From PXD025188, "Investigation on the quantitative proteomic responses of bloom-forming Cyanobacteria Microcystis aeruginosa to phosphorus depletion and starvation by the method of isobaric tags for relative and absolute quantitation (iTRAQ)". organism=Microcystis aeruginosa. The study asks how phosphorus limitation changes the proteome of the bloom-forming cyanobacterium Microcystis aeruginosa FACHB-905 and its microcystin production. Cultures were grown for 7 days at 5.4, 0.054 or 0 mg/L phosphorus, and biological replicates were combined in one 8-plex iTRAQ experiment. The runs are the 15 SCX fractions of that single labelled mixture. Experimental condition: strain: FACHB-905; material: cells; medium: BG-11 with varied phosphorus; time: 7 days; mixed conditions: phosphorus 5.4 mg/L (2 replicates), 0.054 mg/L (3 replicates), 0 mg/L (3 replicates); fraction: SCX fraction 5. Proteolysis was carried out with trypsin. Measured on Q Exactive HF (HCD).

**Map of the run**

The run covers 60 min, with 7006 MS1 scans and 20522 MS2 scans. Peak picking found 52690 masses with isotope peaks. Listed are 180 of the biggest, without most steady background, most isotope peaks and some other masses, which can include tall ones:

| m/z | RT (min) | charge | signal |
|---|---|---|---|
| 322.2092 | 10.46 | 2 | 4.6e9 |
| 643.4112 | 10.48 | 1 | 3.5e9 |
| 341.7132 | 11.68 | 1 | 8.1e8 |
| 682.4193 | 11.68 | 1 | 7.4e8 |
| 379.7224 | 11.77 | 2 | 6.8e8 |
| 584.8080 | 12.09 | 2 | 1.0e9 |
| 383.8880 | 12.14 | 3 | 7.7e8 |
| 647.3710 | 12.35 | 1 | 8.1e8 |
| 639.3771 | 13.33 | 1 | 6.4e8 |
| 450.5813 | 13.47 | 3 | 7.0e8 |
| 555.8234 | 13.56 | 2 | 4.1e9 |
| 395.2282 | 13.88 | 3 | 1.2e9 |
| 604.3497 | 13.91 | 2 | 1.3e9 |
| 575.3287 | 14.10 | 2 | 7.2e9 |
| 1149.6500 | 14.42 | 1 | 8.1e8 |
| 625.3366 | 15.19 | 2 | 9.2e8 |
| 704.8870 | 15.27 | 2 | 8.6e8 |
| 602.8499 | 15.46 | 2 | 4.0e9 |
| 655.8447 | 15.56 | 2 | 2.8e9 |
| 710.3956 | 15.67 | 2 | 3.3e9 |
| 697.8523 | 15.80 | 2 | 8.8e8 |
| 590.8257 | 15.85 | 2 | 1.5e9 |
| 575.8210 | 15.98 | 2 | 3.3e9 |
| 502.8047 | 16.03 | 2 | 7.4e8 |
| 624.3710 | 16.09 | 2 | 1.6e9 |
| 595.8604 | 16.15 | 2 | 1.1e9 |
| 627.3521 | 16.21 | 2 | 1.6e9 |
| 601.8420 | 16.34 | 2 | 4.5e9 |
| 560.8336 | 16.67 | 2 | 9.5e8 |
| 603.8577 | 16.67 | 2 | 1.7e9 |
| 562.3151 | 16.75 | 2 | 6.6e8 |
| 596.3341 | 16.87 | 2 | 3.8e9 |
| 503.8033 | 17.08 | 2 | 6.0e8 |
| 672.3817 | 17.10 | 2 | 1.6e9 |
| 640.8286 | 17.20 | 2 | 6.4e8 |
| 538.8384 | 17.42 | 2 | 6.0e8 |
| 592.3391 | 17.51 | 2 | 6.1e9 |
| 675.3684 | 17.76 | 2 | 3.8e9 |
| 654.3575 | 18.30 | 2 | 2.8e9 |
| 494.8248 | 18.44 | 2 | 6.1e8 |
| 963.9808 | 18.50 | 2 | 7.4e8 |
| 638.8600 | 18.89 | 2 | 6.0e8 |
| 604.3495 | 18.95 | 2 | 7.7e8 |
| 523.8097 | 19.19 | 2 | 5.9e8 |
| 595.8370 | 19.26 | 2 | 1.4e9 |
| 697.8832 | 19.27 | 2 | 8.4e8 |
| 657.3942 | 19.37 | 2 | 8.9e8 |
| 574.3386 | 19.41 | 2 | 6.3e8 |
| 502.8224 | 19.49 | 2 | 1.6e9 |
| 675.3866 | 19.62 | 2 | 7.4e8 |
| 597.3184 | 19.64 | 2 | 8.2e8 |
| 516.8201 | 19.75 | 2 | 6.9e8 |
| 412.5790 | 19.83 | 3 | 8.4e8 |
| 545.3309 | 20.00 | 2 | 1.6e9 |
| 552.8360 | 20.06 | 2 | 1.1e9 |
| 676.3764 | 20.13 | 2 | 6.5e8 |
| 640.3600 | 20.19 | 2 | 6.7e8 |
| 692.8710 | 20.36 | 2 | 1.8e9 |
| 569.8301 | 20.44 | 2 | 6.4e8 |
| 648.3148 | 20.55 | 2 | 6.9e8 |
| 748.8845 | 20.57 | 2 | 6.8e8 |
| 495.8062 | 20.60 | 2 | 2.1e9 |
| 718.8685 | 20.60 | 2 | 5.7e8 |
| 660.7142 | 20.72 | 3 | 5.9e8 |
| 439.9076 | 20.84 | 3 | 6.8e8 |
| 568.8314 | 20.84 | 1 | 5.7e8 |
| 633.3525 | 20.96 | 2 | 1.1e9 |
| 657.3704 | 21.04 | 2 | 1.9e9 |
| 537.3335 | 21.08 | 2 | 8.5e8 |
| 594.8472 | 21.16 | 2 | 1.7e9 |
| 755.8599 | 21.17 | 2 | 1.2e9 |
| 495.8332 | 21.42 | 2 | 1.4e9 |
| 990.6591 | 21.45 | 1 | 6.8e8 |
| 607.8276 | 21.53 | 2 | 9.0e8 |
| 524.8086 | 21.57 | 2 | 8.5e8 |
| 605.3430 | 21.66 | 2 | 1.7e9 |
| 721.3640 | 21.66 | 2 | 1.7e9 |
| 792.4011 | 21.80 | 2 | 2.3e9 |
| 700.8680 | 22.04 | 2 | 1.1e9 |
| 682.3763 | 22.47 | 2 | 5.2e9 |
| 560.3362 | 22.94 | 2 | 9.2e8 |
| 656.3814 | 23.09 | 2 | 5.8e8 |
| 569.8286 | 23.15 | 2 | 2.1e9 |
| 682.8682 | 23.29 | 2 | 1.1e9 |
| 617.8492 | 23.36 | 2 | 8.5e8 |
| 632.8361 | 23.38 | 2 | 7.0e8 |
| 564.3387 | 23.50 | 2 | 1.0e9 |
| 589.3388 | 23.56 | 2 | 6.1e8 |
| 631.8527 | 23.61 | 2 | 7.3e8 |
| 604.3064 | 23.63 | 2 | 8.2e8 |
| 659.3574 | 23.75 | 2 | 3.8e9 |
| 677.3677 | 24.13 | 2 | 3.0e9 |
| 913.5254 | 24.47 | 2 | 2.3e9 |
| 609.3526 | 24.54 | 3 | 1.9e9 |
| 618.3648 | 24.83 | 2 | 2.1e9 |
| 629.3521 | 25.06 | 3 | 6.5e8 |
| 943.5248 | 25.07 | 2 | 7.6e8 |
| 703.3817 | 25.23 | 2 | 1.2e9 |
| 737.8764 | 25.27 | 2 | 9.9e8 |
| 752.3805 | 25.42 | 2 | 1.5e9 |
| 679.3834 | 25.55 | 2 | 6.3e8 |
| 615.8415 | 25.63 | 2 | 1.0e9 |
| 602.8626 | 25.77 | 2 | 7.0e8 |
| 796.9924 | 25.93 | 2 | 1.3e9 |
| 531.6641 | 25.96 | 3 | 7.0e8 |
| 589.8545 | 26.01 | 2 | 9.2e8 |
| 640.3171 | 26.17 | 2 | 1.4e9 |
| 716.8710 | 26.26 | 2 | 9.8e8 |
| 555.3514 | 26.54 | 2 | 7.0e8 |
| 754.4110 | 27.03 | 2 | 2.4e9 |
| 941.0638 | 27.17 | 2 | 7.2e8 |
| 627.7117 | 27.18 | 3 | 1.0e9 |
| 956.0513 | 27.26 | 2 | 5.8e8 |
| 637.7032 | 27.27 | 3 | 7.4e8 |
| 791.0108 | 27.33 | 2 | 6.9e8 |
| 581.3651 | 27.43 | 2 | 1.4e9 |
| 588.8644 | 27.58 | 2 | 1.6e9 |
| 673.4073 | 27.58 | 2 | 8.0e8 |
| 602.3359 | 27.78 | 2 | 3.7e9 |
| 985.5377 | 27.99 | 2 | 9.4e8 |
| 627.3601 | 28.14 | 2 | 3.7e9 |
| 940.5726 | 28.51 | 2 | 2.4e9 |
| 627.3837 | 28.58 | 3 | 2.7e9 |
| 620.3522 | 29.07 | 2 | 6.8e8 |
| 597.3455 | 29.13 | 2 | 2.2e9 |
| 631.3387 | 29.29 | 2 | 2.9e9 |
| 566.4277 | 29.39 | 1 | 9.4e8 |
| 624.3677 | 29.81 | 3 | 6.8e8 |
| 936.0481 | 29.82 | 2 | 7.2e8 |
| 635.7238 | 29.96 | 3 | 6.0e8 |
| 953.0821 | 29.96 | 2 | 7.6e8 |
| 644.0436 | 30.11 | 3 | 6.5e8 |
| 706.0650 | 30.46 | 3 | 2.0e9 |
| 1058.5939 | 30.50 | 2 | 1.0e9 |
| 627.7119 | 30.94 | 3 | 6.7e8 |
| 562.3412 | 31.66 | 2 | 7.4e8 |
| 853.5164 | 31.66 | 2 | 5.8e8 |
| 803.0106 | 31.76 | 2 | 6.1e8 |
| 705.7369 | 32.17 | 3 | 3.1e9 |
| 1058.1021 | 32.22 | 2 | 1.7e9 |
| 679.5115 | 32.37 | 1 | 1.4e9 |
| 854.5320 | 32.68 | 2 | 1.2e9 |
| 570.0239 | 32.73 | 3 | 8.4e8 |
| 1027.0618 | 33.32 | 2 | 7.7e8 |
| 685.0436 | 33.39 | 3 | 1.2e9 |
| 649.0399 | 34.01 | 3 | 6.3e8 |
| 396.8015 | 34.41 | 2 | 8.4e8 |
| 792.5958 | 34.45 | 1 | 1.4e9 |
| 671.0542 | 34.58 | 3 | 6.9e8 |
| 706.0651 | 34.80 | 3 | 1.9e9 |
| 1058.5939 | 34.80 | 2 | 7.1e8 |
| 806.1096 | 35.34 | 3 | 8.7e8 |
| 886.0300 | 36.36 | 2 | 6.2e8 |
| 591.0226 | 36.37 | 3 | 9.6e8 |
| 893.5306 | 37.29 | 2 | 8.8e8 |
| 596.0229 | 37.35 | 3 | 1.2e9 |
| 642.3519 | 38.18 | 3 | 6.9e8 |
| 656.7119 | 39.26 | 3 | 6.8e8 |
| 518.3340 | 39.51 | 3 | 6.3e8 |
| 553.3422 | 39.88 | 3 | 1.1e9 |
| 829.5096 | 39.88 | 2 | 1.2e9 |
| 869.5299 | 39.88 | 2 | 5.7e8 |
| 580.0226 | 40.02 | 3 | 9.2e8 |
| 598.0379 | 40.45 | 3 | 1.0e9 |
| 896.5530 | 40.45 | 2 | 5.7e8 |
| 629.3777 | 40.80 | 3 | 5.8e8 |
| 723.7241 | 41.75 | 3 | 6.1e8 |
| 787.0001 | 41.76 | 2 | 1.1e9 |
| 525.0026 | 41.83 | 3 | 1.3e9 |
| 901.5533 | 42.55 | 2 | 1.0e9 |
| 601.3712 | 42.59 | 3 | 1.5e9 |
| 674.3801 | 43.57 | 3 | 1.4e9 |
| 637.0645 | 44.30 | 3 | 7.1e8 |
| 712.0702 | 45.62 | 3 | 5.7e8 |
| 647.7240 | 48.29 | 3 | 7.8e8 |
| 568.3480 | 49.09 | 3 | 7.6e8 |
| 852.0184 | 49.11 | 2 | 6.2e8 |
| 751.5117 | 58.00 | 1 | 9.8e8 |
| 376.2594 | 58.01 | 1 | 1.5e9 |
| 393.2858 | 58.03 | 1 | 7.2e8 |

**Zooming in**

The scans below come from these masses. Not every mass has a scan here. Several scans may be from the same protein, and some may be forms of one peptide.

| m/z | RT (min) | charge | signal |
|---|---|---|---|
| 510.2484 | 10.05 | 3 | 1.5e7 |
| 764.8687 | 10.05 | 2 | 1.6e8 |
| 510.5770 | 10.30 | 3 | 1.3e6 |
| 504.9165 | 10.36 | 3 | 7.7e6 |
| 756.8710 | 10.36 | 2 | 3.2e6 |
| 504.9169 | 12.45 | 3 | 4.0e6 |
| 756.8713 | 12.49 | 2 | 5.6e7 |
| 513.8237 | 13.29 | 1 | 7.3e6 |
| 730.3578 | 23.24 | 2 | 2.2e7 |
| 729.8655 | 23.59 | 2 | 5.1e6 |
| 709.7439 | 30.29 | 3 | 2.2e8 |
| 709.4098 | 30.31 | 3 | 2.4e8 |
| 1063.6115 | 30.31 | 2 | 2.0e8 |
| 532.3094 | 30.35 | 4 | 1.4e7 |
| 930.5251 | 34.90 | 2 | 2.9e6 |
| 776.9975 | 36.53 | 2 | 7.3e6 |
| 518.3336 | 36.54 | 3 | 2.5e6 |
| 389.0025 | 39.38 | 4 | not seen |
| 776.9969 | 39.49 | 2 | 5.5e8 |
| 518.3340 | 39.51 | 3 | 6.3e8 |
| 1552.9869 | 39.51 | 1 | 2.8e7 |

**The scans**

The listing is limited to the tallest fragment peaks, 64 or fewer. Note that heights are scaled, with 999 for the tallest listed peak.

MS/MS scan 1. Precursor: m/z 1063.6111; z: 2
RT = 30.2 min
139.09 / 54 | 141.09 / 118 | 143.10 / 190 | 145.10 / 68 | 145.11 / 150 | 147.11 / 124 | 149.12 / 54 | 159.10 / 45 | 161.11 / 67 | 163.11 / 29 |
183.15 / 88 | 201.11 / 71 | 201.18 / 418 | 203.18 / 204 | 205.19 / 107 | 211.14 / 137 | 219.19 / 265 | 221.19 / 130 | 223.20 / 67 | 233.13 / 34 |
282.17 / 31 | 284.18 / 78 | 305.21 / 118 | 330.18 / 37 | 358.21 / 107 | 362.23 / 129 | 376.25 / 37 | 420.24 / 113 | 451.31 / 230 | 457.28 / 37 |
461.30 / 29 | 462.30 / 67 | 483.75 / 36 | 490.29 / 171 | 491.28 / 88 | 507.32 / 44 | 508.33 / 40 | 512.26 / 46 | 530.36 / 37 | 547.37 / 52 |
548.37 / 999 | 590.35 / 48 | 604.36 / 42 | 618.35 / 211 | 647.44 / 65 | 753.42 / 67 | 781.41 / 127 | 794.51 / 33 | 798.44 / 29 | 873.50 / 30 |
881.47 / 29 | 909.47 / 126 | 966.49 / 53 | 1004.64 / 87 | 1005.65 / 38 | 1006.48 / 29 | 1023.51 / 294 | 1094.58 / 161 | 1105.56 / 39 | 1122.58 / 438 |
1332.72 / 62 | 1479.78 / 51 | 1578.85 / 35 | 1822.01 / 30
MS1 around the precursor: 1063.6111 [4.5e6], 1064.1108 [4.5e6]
Ions assigned:
548.37 → y2
1122.58 → b8
1023.51 → b7
451.31 → y1
618.35 → b3
490.29 → b2
1094.58 → a8
211.14 → internal-PL
362.23 → b1
781.41 → b4
909.47 → b5
305.21 → cleaved tag
358.21 → internal-PLF
183.15 → internal-PL-CO
1004.64 → y6
462.30 → a2
753.42 → a4
647.44 → y3
1332.72 → b10
966.49 → b6
1479.78 → b11
590.35 → a3
1105.56 → b8-NH3
457.28 → internal-VPLF
530.36 → y2-H2O
1578.85 → b12
794.51 → y4
1006.48 → b7-NH3
881.47 → a5
Candidate peptides:
1. [iTRAQ8plex]-GQQYQGGVPLFVPK[iTRAQ8plex]: very strong
From: Tic22-like protein (MAE_38380, B0JPT6)

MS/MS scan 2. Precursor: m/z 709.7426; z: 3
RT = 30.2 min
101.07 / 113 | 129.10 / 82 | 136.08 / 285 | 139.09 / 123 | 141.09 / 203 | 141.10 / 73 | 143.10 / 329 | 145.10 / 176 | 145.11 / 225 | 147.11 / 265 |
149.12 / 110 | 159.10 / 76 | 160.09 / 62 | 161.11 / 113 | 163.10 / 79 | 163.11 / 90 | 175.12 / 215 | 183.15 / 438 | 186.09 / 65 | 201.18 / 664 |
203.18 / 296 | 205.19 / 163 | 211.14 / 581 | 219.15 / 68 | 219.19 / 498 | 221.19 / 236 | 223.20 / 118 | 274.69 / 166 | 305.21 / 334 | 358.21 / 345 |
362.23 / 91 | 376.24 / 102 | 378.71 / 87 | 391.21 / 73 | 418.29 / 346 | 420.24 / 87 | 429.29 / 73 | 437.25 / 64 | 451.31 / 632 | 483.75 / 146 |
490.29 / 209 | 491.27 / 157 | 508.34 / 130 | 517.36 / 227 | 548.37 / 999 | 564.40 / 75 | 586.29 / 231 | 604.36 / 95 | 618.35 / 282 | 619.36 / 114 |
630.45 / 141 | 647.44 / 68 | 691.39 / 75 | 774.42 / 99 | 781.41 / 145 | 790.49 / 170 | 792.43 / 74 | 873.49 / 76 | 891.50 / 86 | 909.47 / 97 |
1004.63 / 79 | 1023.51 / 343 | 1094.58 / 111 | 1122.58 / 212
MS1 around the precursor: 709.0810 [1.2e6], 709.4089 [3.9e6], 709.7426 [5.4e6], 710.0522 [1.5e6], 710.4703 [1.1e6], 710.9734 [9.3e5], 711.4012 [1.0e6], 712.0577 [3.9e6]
Ions assigned:
548.37 → y2
451.31 → y1
358.21 → internal-PLF
1023.51 → b7
305.21 → cleaved tag
136.08 → imm(Y)
618.35 → b3
1122.58 → b8
490.29 → b2
274.69 → y2 2+
781.41 → b4
101.07 → imm(Q)
1094.58 → a8
909.47 → b5
362.23 → b1
1004.63 → y6
647.44 → y3
Candidate peptides:
1. [iTRAQ8plex]-GQQYQGGVPLFVPK[iTRAQ8plex] with an M+1 precursor: very strong
From: Tic22-like protein (MAE_38380, B0JPT6)

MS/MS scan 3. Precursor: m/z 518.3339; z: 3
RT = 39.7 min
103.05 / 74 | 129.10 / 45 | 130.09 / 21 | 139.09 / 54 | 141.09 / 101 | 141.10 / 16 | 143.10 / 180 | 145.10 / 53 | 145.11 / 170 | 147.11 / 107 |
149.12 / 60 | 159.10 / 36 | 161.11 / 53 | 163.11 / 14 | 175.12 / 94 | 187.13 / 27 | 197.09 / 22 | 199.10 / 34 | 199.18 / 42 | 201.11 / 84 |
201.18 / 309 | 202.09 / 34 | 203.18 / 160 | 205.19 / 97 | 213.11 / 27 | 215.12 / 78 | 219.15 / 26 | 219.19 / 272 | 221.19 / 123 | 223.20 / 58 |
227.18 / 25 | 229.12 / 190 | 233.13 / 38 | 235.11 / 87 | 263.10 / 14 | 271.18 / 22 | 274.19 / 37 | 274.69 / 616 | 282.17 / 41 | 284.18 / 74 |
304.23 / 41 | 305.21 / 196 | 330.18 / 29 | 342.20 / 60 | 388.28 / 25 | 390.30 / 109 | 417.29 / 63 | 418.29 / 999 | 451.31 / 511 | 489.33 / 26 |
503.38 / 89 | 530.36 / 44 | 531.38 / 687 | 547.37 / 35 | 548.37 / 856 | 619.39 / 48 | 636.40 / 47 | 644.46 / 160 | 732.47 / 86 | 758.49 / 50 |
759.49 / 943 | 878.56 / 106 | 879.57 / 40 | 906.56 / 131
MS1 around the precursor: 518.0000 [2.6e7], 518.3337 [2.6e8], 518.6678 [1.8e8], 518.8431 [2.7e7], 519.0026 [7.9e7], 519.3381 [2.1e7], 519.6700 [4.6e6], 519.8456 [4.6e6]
Ions assigned:
418.29 → b1
759.49 → b4
548.37 → y2
531.38 → b2
274.69 → y2 2+
451.31 → y1
305.21 → cleaved tag
229.12 → internal-ID
644.46 → b3
906.56 → b5
390.30 → a1
878.56 → a5
503.38 → a2
235.11 → internal-DF-CO
342.20 → internal-IID
530.36 → y2-H2O
199.18 → internal-II-CO
227.18 → internal-II
263.10 → internal-DF
Candidate peptides:
1. [iTRAQ8plex]-LIIDFVPK[iTRAQ8plex]: very strong
From: Tic22-like protein (MAE_38380, B0JPT6)

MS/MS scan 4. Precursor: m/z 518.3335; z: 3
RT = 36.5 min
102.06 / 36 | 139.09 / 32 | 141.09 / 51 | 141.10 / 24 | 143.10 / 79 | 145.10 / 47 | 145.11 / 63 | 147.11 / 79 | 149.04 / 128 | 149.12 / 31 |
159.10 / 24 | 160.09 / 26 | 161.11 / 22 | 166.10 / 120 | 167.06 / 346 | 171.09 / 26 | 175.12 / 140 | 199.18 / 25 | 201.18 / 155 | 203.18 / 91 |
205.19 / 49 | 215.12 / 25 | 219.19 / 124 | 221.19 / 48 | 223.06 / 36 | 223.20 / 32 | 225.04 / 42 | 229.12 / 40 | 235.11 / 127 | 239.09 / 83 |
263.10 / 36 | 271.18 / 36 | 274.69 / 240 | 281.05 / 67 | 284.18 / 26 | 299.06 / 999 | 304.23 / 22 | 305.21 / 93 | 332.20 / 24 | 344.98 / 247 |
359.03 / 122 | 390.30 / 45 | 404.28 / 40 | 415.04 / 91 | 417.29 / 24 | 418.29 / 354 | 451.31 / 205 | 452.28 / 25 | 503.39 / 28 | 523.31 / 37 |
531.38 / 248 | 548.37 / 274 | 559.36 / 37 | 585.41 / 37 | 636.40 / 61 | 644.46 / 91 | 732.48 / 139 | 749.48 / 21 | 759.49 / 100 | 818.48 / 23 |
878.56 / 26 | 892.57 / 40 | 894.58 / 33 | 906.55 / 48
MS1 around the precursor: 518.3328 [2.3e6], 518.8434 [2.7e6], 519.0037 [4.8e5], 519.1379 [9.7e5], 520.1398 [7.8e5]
Same precursor as scan 3, but 3 min earlier. Shared peaks include that scan's b1, b2, b3, b4, b5, y1, y2 and y2 2+.
Ions assigned:
418.29 → b1
548.37 → y2
531.38 → b2
274.69 → y2 2+
451.31 → y1
759.49 → b4
305.21 → cleaved tag
644.46 → b3
906.55 → b5
390.30 → a1
503.39 → a2
878.56 → a5
Candidate peptides:
1. [iTRAQ8plex]-LIIDFVPK[iTRAQ8plex]: very strong
From: Tic22-like protein (MAE_38380, B0JPT6)

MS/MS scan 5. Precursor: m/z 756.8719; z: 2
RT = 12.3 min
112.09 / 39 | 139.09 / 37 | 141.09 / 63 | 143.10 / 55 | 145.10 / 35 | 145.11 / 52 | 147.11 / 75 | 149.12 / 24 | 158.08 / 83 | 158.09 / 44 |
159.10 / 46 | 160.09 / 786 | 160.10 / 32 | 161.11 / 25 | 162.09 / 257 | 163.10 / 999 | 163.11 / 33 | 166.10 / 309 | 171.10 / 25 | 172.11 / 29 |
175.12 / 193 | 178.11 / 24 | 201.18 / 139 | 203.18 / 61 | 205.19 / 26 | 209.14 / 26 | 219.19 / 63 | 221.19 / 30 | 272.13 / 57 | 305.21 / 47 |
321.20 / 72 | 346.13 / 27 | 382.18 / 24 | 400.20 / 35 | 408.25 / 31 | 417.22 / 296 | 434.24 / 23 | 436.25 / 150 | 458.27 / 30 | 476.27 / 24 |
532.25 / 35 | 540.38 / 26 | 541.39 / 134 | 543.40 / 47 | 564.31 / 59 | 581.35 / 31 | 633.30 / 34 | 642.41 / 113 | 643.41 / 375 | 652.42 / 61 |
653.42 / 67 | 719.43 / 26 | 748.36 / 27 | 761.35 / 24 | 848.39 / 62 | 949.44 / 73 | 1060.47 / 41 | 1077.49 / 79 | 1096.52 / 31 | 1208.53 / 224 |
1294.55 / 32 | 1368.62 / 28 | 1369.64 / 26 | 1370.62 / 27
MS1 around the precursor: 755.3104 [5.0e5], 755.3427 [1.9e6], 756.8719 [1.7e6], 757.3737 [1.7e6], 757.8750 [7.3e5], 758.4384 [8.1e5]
Ions assigned:
417.22 → y3
175.12 → y1
436.25 → b1
1077.49 → y9
949.44 → y8
848.39 → y7
564.31 → b2
272.13 → y2-NH3
305.21 → cleaved tag
158.09 → y1-NH3
1060.47 → y9-NH3
112.09 → imm(R-NH3)
400.20 → y3-NH3
532.25 → y4
633.30 → y5
408.25 → a1
1096.52 → b7
748.36 → precursor-NH3 2+
761.35 → y6
Candidate peptides:
1. [iTRAQ8plex]-MQTSQTDQNR: very strong
From: Tic22-like protein (MAE_38380, B0JPT6)

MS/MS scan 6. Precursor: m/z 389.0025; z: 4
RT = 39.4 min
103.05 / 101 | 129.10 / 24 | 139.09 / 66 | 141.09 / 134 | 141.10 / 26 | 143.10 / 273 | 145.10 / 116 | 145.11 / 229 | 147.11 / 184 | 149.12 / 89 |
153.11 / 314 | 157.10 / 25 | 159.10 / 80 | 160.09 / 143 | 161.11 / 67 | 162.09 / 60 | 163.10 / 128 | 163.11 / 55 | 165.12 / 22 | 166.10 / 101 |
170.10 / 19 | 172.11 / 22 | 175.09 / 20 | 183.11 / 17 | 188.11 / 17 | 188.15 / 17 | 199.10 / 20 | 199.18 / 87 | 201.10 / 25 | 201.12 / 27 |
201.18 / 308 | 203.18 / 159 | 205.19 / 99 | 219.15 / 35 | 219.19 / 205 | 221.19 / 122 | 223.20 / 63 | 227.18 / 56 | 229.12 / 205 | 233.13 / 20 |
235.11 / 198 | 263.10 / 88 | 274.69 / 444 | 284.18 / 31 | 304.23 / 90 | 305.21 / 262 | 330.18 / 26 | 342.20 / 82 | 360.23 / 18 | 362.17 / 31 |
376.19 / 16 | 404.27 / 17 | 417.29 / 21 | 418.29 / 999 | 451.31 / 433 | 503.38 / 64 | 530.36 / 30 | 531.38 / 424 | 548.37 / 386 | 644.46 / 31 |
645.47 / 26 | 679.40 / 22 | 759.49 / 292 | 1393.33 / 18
The same neutral mass as scan 3, at another charge and at about the same time. Recurring here: that scan's b1, b2, b3, b4, y1, y2 and y2 2+.
Ions assigned:
418.29 → b1
274.69 → y2 2+
451.31 → y1
531.38 → b2
548.37 → y2
759.49 → b4
305.21 → cleaved tag
342.20 → internal-IID
503.38 → a2
644.46 → b3
362.17 → internal-DFV
Candidate peptides:
1. [iTRAQ8plex]-LIIDFVPK[iTRAQ8plex]: very strong
From: Tic22-like protein (MAE_38380, B0JPT6)

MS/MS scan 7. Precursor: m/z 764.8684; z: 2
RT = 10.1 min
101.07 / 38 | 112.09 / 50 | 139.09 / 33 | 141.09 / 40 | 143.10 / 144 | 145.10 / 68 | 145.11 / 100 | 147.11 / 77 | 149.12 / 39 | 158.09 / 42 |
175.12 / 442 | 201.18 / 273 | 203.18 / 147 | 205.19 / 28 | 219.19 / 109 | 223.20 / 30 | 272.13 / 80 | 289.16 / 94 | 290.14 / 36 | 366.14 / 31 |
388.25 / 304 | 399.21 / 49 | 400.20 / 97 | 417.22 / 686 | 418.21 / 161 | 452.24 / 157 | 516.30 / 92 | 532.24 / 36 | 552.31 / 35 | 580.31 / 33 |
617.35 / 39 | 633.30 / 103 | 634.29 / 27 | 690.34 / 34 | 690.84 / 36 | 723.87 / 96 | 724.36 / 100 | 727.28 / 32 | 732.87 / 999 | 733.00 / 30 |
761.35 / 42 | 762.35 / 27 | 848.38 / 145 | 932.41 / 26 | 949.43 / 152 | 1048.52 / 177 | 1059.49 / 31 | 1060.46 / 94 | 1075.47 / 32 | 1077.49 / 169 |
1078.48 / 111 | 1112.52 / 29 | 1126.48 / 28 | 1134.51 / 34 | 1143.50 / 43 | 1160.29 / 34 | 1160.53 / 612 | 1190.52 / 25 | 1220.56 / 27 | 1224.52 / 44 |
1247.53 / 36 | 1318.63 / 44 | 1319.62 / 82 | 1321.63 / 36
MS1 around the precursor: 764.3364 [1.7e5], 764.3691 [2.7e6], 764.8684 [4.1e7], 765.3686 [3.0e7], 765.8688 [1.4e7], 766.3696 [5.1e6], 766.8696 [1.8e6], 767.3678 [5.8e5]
Compared with scan 5, this peptide measures about 15.99 Da heavier. Shared peaks include that scan's y1, y3, y4, y5, y6, y7, y8 and y9. Shifted by that mass: that scan's b1 to 452.24, b2 to 580.31, b7 to 1112.52.
Ions assigned:
732.87 → precursor-CH4SO 2+
417.22 → y3
175.12 → y1
1048.52 → b7-CH4SO
1077.49 → y9
452.24 → b1
949.43 → y8
848.38 → y7
633.30 → y5
400.20 → y3-NH3
289.16 → y2
1060.46 → y9-NH3
272.13 → y2-NH3
112.09 → imm(R-NH3)
399.21 → y3-H2O
158.09 → y1-NH3
761.35 → y6
101.07 → imm(Q)
532.24 → y4
552.31 → a2
580.31 → b2
1059.49 → y9-H2O
1112.52 → b7
932.41 → y8-NH3
Candidate peptides:
1. [iTRAQ8plex]-M[Oxidation]QTSQTDQNR: very strong
From: Tic22-like protein (MAE_38380, B0JPT6)

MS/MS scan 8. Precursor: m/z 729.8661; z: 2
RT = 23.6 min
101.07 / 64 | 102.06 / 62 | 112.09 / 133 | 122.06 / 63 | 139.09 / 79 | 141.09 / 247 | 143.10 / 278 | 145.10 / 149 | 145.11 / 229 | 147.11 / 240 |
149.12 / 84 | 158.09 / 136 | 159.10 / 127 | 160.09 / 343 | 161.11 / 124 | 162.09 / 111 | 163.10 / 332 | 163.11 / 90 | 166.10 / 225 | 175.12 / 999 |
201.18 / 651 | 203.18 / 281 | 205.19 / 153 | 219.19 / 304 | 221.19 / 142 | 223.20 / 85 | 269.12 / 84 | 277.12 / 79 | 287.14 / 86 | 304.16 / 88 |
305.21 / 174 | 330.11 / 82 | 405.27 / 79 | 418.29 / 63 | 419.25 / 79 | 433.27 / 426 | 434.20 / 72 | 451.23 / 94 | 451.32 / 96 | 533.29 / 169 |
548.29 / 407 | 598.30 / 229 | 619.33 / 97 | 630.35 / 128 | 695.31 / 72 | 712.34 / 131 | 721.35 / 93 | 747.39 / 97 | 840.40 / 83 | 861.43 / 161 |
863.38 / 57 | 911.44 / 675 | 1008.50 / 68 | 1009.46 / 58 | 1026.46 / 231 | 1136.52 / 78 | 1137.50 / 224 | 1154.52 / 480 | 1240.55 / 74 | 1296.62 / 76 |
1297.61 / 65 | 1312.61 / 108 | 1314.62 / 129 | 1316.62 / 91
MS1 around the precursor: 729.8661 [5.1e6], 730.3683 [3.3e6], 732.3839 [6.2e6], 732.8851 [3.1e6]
Ions assigned:
175.12 → y1
911.44 → y7
433.27 → b1
548.29 → b2
1026.46 → y8
598.30 → y4
861.43 → b5
158.09 → y1-NH3
112.09 → imm(R-NH3)
712.34 → y5
619.33 → b3
747.39 → b4
451.23 → y3
721.35 → precursor-NH3 2+
304.16 → y2
287.14 → y2-NH3
840.40 → y6
405.27 → a1
434.20 → y3-NH3
695.31 → y5-NH3
1008.50 → b6
101.07 → imm(Q)
102.06 → imm(E)
Candidate peptides:
1. [iTRAQ8plex]-QDAQNFFER: very strong
From: Tic22-like protein (MAE_38380, B0JPT6)

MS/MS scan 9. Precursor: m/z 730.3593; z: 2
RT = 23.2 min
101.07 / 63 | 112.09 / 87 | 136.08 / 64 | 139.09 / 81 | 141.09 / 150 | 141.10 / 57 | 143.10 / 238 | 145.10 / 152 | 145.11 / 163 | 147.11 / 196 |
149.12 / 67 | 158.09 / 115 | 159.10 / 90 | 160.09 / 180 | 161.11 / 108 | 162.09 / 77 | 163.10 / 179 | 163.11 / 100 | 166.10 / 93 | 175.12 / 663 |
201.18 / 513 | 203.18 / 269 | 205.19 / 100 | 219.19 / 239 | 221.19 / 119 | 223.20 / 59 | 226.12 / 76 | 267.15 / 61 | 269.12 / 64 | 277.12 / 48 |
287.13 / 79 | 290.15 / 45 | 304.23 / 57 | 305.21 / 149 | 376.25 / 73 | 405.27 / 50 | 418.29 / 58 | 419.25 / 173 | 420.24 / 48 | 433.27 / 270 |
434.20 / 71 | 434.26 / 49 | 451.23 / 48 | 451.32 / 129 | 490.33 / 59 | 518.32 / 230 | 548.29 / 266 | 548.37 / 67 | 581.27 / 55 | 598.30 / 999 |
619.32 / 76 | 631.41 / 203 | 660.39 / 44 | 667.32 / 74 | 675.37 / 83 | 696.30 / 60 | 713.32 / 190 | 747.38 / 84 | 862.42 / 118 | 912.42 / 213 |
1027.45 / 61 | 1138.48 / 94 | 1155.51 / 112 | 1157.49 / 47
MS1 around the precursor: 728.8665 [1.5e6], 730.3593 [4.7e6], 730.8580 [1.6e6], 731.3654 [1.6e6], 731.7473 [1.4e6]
Against scan 8, this peptide measures about 0.99 Da heavier. Shared peaks include that scan's b1, b2, b3, b4, y1, y3 and y4. Shifted by that mass: scan 8's b5 to 862.42, y5 to 713.32, y7 to 912.42, y8 to 1027.45.
Ions assigned:
598.30 → y4
175.12 → y1
433.27 → b1
548.29 → b2
912.42 → y7
713.32 → y5
305.21 → cleaved tag
862.42 → b5
158.09 → y1-NH3
112.09 → imm(R-NH3)
747.38 → b4
287.13 → y2-NH3
619.32 → b3
434.20 → y3-NH3
101.07 → imm(Q)
1027.45 → y8
696.30 → y5-NH3
581.27 → y4-NH3
405.27 → a1
451.23 → y3
Candidate peptides:
1. [iTRAQ8plex]-QDAQN[Deamidated]FFER: very strong
From: Tic22-like protein (MAE_38380, B0JPT6)

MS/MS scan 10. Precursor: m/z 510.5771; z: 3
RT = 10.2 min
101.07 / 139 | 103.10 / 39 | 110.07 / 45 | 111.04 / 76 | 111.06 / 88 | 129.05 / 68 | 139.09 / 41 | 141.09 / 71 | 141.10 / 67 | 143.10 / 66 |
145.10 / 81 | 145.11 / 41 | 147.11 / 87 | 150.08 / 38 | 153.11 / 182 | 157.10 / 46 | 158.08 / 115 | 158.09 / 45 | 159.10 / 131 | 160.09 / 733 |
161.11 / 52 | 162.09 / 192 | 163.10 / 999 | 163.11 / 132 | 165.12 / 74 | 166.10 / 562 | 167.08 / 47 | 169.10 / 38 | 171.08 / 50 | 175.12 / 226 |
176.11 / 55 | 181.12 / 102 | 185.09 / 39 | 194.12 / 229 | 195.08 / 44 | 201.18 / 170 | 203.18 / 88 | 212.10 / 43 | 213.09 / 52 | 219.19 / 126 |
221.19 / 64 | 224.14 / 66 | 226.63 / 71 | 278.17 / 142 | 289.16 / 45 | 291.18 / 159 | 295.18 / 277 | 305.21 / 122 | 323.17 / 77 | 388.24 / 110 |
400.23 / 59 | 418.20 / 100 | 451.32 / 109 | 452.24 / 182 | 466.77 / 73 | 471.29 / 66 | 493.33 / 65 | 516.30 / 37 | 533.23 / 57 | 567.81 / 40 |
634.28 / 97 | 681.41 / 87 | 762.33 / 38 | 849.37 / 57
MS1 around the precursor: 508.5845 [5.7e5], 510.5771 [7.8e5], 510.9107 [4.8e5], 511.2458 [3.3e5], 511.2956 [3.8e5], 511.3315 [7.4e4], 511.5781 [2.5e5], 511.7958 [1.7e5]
Compared with scan 7, the neutral mass is about 0.99 Da heavier. Recurring here: scan 7's b1, y1 and y2. Moved by the same mass: scan 7's y3 to 418.20, y4 to 533.23, y5 to 634.28, y6 to 762.33, y7 to 849.37.
Ions assigned:
175.12 → y1
452.24 → b1
101.07 → imm(Q)
305.21 → cleaved tag
418.20 → y3
634.28 → y5
849.37 → y7
533.23 → y4
289.16 → y2
158.09 → y1-NH3
762.33 → y6
516.30 → b2-CH4SO
Candidate peptides:
1. [iTRAQ8plex]-M[Oxidation]QTSQTDQ[Deamidated]NR: moderate
2. [iTRAQ8plex]-M[Oxidation]QTSQTDQN[Deamidated]R: very weak
From: Tic22-like protein (MAE_38380, B0JPT6)

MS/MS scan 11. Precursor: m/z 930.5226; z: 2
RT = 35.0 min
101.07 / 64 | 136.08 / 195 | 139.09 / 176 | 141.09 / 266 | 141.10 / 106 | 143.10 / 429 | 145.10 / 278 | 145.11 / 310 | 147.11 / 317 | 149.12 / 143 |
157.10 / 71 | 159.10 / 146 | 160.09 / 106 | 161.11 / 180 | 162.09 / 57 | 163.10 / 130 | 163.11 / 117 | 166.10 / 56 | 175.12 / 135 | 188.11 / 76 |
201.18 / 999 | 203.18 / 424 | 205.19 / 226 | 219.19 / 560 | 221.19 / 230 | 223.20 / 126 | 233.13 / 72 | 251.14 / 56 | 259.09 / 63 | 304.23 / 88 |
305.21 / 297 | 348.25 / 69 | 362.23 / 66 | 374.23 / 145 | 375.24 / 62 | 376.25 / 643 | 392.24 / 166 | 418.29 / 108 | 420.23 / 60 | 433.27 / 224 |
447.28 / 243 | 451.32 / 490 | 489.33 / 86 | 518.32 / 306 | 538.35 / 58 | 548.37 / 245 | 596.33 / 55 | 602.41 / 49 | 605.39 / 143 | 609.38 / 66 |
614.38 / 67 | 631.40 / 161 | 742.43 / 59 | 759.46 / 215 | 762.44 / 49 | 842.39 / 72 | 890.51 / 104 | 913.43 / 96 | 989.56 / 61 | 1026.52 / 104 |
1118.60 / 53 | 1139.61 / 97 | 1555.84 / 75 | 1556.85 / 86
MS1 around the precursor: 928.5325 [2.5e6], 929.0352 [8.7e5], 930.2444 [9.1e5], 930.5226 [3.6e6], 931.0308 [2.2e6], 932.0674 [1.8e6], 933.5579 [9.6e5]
Ions assigned:
376.25 → b1
451.32 → y1
518.32 → b3
305.21 → cleaved tag
447.28 → b2
759.46 → b5
136.08 → imm(Y)
631.40 → b4
890.51 → b6
348.25 → a1
614.38 → y2
101.07 → imm(Q)
989.56 → b7
742.43 → y3
1118.60 → b8
Candidate peptides:
1. [iTRAQ8plex]-AAALQMVEQYK[iTRAQ8plex]: very strong
From: Tic22-like protein (MAE_38380, B0JPT6)

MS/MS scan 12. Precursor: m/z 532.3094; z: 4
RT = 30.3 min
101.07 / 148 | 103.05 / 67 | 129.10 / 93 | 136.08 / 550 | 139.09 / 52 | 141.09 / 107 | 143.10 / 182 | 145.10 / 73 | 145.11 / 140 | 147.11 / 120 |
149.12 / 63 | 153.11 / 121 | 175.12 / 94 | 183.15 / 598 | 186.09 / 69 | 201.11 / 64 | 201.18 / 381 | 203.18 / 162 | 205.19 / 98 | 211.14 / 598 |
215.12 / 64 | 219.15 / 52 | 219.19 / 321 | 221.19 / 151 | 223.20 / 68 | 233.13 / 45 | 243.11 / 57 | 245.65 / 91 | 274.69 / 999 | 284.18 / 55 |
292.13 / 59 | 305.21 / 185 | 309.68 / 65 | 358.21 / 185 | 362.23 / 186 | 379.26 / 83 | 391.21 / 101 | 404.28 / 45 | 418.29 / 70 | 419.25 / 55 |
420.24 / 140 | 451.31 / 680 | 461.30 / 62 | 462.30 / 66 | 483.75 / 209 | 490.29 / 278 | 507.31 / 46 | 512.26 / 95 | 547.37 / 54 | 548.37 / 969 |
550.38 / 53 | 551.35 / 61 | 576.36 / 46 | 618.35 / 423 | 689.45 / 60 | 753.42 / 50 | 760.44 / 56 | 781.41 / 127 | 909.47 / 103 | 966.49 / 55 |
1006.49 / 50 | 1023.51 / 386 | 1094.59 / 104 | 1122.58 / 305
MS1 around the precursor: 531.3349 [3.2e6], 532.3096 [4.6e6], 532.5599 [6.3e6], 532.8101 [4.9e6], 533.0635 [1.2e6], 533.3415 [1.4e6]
The same neutral mass as scan 1, at another charge and at about the same time. Recurring here: scan 1's b3, b4, b5, b6, b7, b8, y1 and y2.
Ions assigned:
274.69 → y2 2+
548.37 → y2
451.31 → y1
183.15 → internal-PL-CO
211.14 → internal-PL
136.08 → imm(Y)
618.35 → b3
1023.51 → b7
1122.58 → b8
490.29 → b2
362.23 → b1
305.21 → cleaved tag
358.21 → internal-PLF
101.07 → imm(Q)
781.41 → b4
1094.59 → a8
909.47 → b5
186.09 → internal-QG
462.30 → a2
292.13 → internal-QY
243.11 → internal-QGG
966.49 → b6
1006.49 → b7-NH3
753.42 → a4
Candidate peptides:
1. [iTRAQ8plex]-GQQYQGGVPLFVPK[iTRAQ8plex]: very strong
From: Tic22-like protein (MAE_38380, B0JPT6)

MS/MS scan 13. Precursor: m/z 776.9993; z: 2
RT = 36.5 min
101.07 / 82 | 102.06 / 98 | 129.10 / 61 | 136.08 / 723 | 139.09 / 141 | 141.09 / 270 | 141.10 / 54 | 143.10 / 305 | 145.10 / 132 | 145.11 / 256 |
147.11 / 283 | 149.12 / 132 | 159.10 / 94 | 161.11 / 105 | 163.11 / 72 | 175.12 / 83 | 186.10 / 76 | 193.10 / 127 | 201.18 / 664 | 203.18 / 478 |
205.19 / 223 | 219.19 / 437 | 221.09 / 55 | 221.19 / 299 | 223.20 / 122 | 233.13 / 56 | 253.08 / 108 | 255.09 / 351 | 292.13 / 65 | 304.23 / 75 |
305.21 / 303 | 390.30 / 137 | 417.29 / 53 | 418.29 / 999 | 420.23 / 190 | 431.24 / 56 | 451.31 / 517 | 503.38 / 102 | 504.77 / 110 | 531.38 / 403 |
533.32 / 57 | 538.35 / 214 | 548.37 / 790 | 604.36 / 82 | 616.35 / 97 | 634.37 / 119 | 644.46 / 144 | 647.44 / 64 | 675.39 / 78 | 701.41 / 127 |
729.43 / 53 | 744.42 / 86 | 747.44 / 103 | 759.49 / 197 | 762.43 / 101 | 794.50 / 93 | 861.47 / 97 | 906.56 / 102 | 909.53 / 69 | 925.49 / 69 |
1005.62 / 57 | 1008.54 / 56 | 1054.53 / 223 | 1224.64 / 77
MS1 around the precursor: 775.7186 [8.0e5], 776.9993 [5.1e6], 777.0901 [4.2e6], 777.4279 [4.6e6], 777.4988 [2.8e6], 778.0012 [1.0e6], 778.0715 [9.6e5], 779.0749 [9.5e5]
Same neutral mass as scan 6, in a different charge state, but 3 min earlier. Shared peaks include that scan's b1, b2, b3, b4, y1 and y2.
Ions assigned:
418.29 → b1
548.37 → y2
451.31 → y1
531.38 → b2
305.21 → cleaved tag
759.49 → b4
644.46 → b3
390.30 → a1
906.56 → b5
503.38 → a2
794.50 → y4
909.53 → y5
647.44 → y3
1005.62 → b6
Candidate peptides:
1. [iTRAQ8plex]-LIIDFVPK[iTRAQ8plex]: very strong
From: Tic22-like protein (MAE_38380, B0JPT6)

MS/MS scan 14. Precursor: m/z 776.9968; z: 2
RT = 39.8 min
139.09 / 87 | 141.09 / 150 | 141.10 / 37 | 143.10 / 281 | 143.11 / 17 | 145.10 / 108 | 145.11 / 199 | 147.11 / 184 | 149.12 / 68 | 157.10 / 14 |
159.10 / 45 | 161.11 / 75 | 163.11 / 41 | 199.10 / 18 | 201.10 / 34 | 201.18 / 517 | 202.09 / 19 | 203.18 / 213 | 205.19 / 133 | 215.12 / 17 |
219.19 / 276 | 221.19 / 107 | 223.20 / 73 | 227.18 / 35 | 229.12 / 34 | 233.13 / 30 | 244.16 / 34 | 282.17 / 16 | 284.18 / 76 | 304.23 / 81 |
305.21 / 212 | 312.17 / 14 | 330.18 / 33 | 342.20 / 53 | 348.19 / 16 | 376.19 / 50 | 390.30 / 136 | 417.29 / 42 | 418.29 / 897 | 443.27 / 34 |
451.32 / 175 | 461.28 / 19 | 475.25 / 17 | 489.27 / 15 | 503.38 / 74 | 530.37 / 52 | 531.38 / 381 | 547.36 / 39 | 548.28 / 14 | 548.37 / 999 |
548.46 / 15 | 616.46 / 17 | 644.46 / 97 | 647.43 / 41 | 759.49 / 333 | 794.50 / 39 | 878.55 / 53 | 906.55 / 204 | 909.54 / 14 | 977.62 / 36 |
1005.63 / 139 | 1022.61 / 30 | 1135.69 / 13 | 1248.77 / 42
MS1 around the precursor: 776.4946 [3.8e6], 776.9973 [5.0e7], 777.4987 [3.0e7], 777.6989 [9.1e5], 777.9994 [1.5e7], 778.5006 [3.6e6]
The same neutral mass as scan 4, at another charge, but 3 min later. The peaks in common include that scan's b1, b2, b3, b4, b5, y1 and y2.
Ions assigned:
548.37 → y2
418.29 → b1
531.38 → b2
759.49 → b4
305.21 → cleaved tag
906.55 → b5
451.32 → y1
1005.63 → b6
390.30 → a1
644.46 → b3
503.38 → a2
878.55 → a5
342.20 → internal-IID
376.19 → internal-IDF
647.43 → y3
794.50 → y4
227.18 → internal-II
229.12 → internal-ID
1022.61 → y6
475.25 → internal-IDFV
616.46 → a3
489.27 → internal-IIDF
1135.69 → y7
Candidate peptides:
1. [iTRAQ8plex]-LIIDFVPK[iTRAQ8plex]: very strong
From: Tic22-like protein (MAE_38380, B0JPT6)

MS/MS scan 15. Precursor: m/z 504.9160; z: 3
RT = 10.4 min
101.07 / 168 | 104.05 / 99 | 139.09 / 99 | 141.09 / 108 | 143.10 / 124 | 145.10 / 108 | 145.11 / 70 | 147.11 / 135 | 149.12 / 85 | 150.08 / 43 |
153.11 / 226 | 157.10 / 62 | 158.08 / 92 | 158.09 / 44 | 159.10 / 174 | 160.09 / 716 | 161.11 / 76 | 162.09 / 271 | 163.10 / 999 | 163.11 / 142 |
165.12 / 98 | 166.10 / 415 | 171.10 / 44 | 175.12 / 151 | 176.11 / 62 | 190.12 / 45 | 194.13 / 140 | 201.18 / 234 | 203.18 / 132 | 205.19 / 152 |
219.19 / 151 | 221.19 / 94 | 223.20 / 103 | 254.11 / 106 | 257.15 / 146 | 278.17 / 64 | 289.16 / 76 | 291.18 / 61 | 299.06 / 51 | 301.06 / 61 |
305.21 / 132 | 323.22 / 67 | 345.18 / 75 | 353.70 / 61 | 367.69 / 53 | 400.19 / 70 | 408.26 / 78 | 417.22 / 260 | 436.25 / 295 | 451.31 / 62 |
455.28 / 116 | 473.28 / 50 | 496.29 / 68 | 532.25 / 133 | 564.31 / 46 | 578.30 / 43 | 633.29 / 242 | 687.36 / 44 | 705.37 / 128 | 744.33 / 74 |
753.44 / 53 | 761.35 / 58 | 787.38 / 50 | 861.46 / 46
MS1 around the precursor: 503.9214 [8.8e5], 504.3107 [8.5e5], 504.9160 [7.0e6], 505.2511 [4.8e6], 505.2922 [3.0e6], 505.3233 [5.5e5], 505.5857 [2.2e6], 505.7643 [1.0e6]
The same neutral mass as scan 5, in a different charge state, but 2 min earlier. Recurring here: scan 5's b1, b2, y1, y3, y4, y5 and y6.
Ions assigned:
436.25 → b1
417.22 → y3
633.29 → y5
101.07 → imm(Q)
175.12 → y1
532.25 → y4
104.05 → imm(M)
408.26 → a1
289.16 → y2
744.33 → y6-NH3
400.19 → y3-NH3
761.35 → y6
564.31 → b2
158.09 → y1-NH3
Candidate peptides:
1. [iTRAQ8plex]-MQTSQTDQNR: very strong
From: Tic22-like protein (MAE_38380, B0JPT6)

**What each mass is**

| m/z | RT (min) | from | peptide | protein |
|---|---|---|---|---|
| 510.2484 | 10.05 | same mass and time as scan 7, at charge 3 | [iTRAQ8plex]-M[Oxidation]QTSQTDQNR | Tic22-like protein (B0JPT6) |
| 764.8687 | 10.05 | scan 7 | [iTRAQ8plex]-M[Oxidation]QTSQTDQNR | Tic22-like protein (B0JPT6) |
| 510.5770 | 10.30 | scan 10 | [iTRAQ8plex]-M[Oxidation]QTSQTDQ[Deamidated]NR (site uncertain) | Tic22-like protein (B0JPT6) |
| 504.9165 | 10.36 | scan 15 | [iTRAQ8plex]-MQTSQTDQNR | Tic22-like protein (B0JPT6) |
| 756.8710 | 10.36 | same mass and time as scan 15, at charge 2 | [iTRAQ8plex]-MQTSQTDQNR | Tic22-like protein (B0JPT6) |
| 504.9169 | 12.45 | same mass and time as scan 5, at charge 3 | [iTRAQ8plex]-MQTSQTDQNR | Tic22-like protein (B0JPT6) |
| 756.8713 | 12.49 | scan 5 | [iTRAQ8plex]-MQTSQTDQNR | Tic22-like protein (B0JPT6) |
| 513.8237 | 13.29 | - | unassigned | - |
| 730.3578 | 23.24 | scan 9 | [iTRAQ8plex]-QDAQN[Deamidated]FFER | Tic22-like protein (B0JPT6) |
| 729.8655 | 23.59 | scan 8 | [iTRAQ8plex]-QDAQNFFER | Tic22-like protein (B0JPT6) |
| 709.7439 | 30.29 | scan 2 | [iTRAQ8plex]-GQQYQGGVPLFVPK[iTRAQ8plex] with an M+1 precursor | Tic22-like protein (B0JPT6) |
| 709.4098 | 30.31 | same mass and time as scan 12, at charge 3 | [iTRAQ8plex]-GQQYQGGVPLFVPK[iTRAQ8plex] | Tic22-like protein (B0JPT6) |
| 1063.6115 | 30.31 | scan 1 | [iTRAQ8plex]-GQQYQGGVPLFVPK[iTRAQ8plex] | Tic22-like protein (B0JPT6) |
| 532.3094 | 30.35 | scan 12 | [iTRAQ8plex]-GQQYQGGVPLFVPK[iTRAQ8plex] | Tic22-like protein (B0JPT6) |
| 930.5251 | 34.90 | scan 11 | [iTRAQ8plex]-AAALQMVEQYK[iTRAQ8plex] | Tic22-like protein (B0JPT6) |
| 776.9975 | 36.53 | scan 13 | [iTRAQ8plex]-LIIDFVPK[iTRAQ8plex] | Tic22-like protein (B0JPT6) |
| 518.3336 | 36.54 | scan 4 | [iTRAQ8plex]-LIIDFVPK[iTRAQ8plex] | Tic22-like protein (B0JPT6) |
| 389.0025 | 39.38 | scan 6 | [iTRAQ8plex]-LIIDFVPK[iTRAQ8plex] | Tic22-like protein (B0JPT6) |
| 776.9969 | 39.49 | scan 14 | [iTRAQ8plex]-LIIDFVPK[iTRAQ8plex] | Tic22-like protein (B0JPT6) |
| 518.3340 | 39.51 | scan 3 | [iTRAQ8plex]-LIIDFVPK[iTRAQ8plex] | Tic22-like protein (B0JPT6) |
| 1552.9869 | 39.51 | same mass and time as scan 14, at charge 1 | [iTRAQ8plex]-LIIDFVPK[iTRAQ8plex] | Tic22-like protein (B0JPT6) |

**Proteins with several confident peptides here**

- Scans 1, 2, 3, 4, 5, 6, 7, 8, 9, 10, 11, 12, 13, 14 and 15: 5 peptides of Tic22-like protein (MAE_38380, B0JPT6). These scans cover residues 58-66, 91-108, 123-136 and 161-171 of its 249 residues.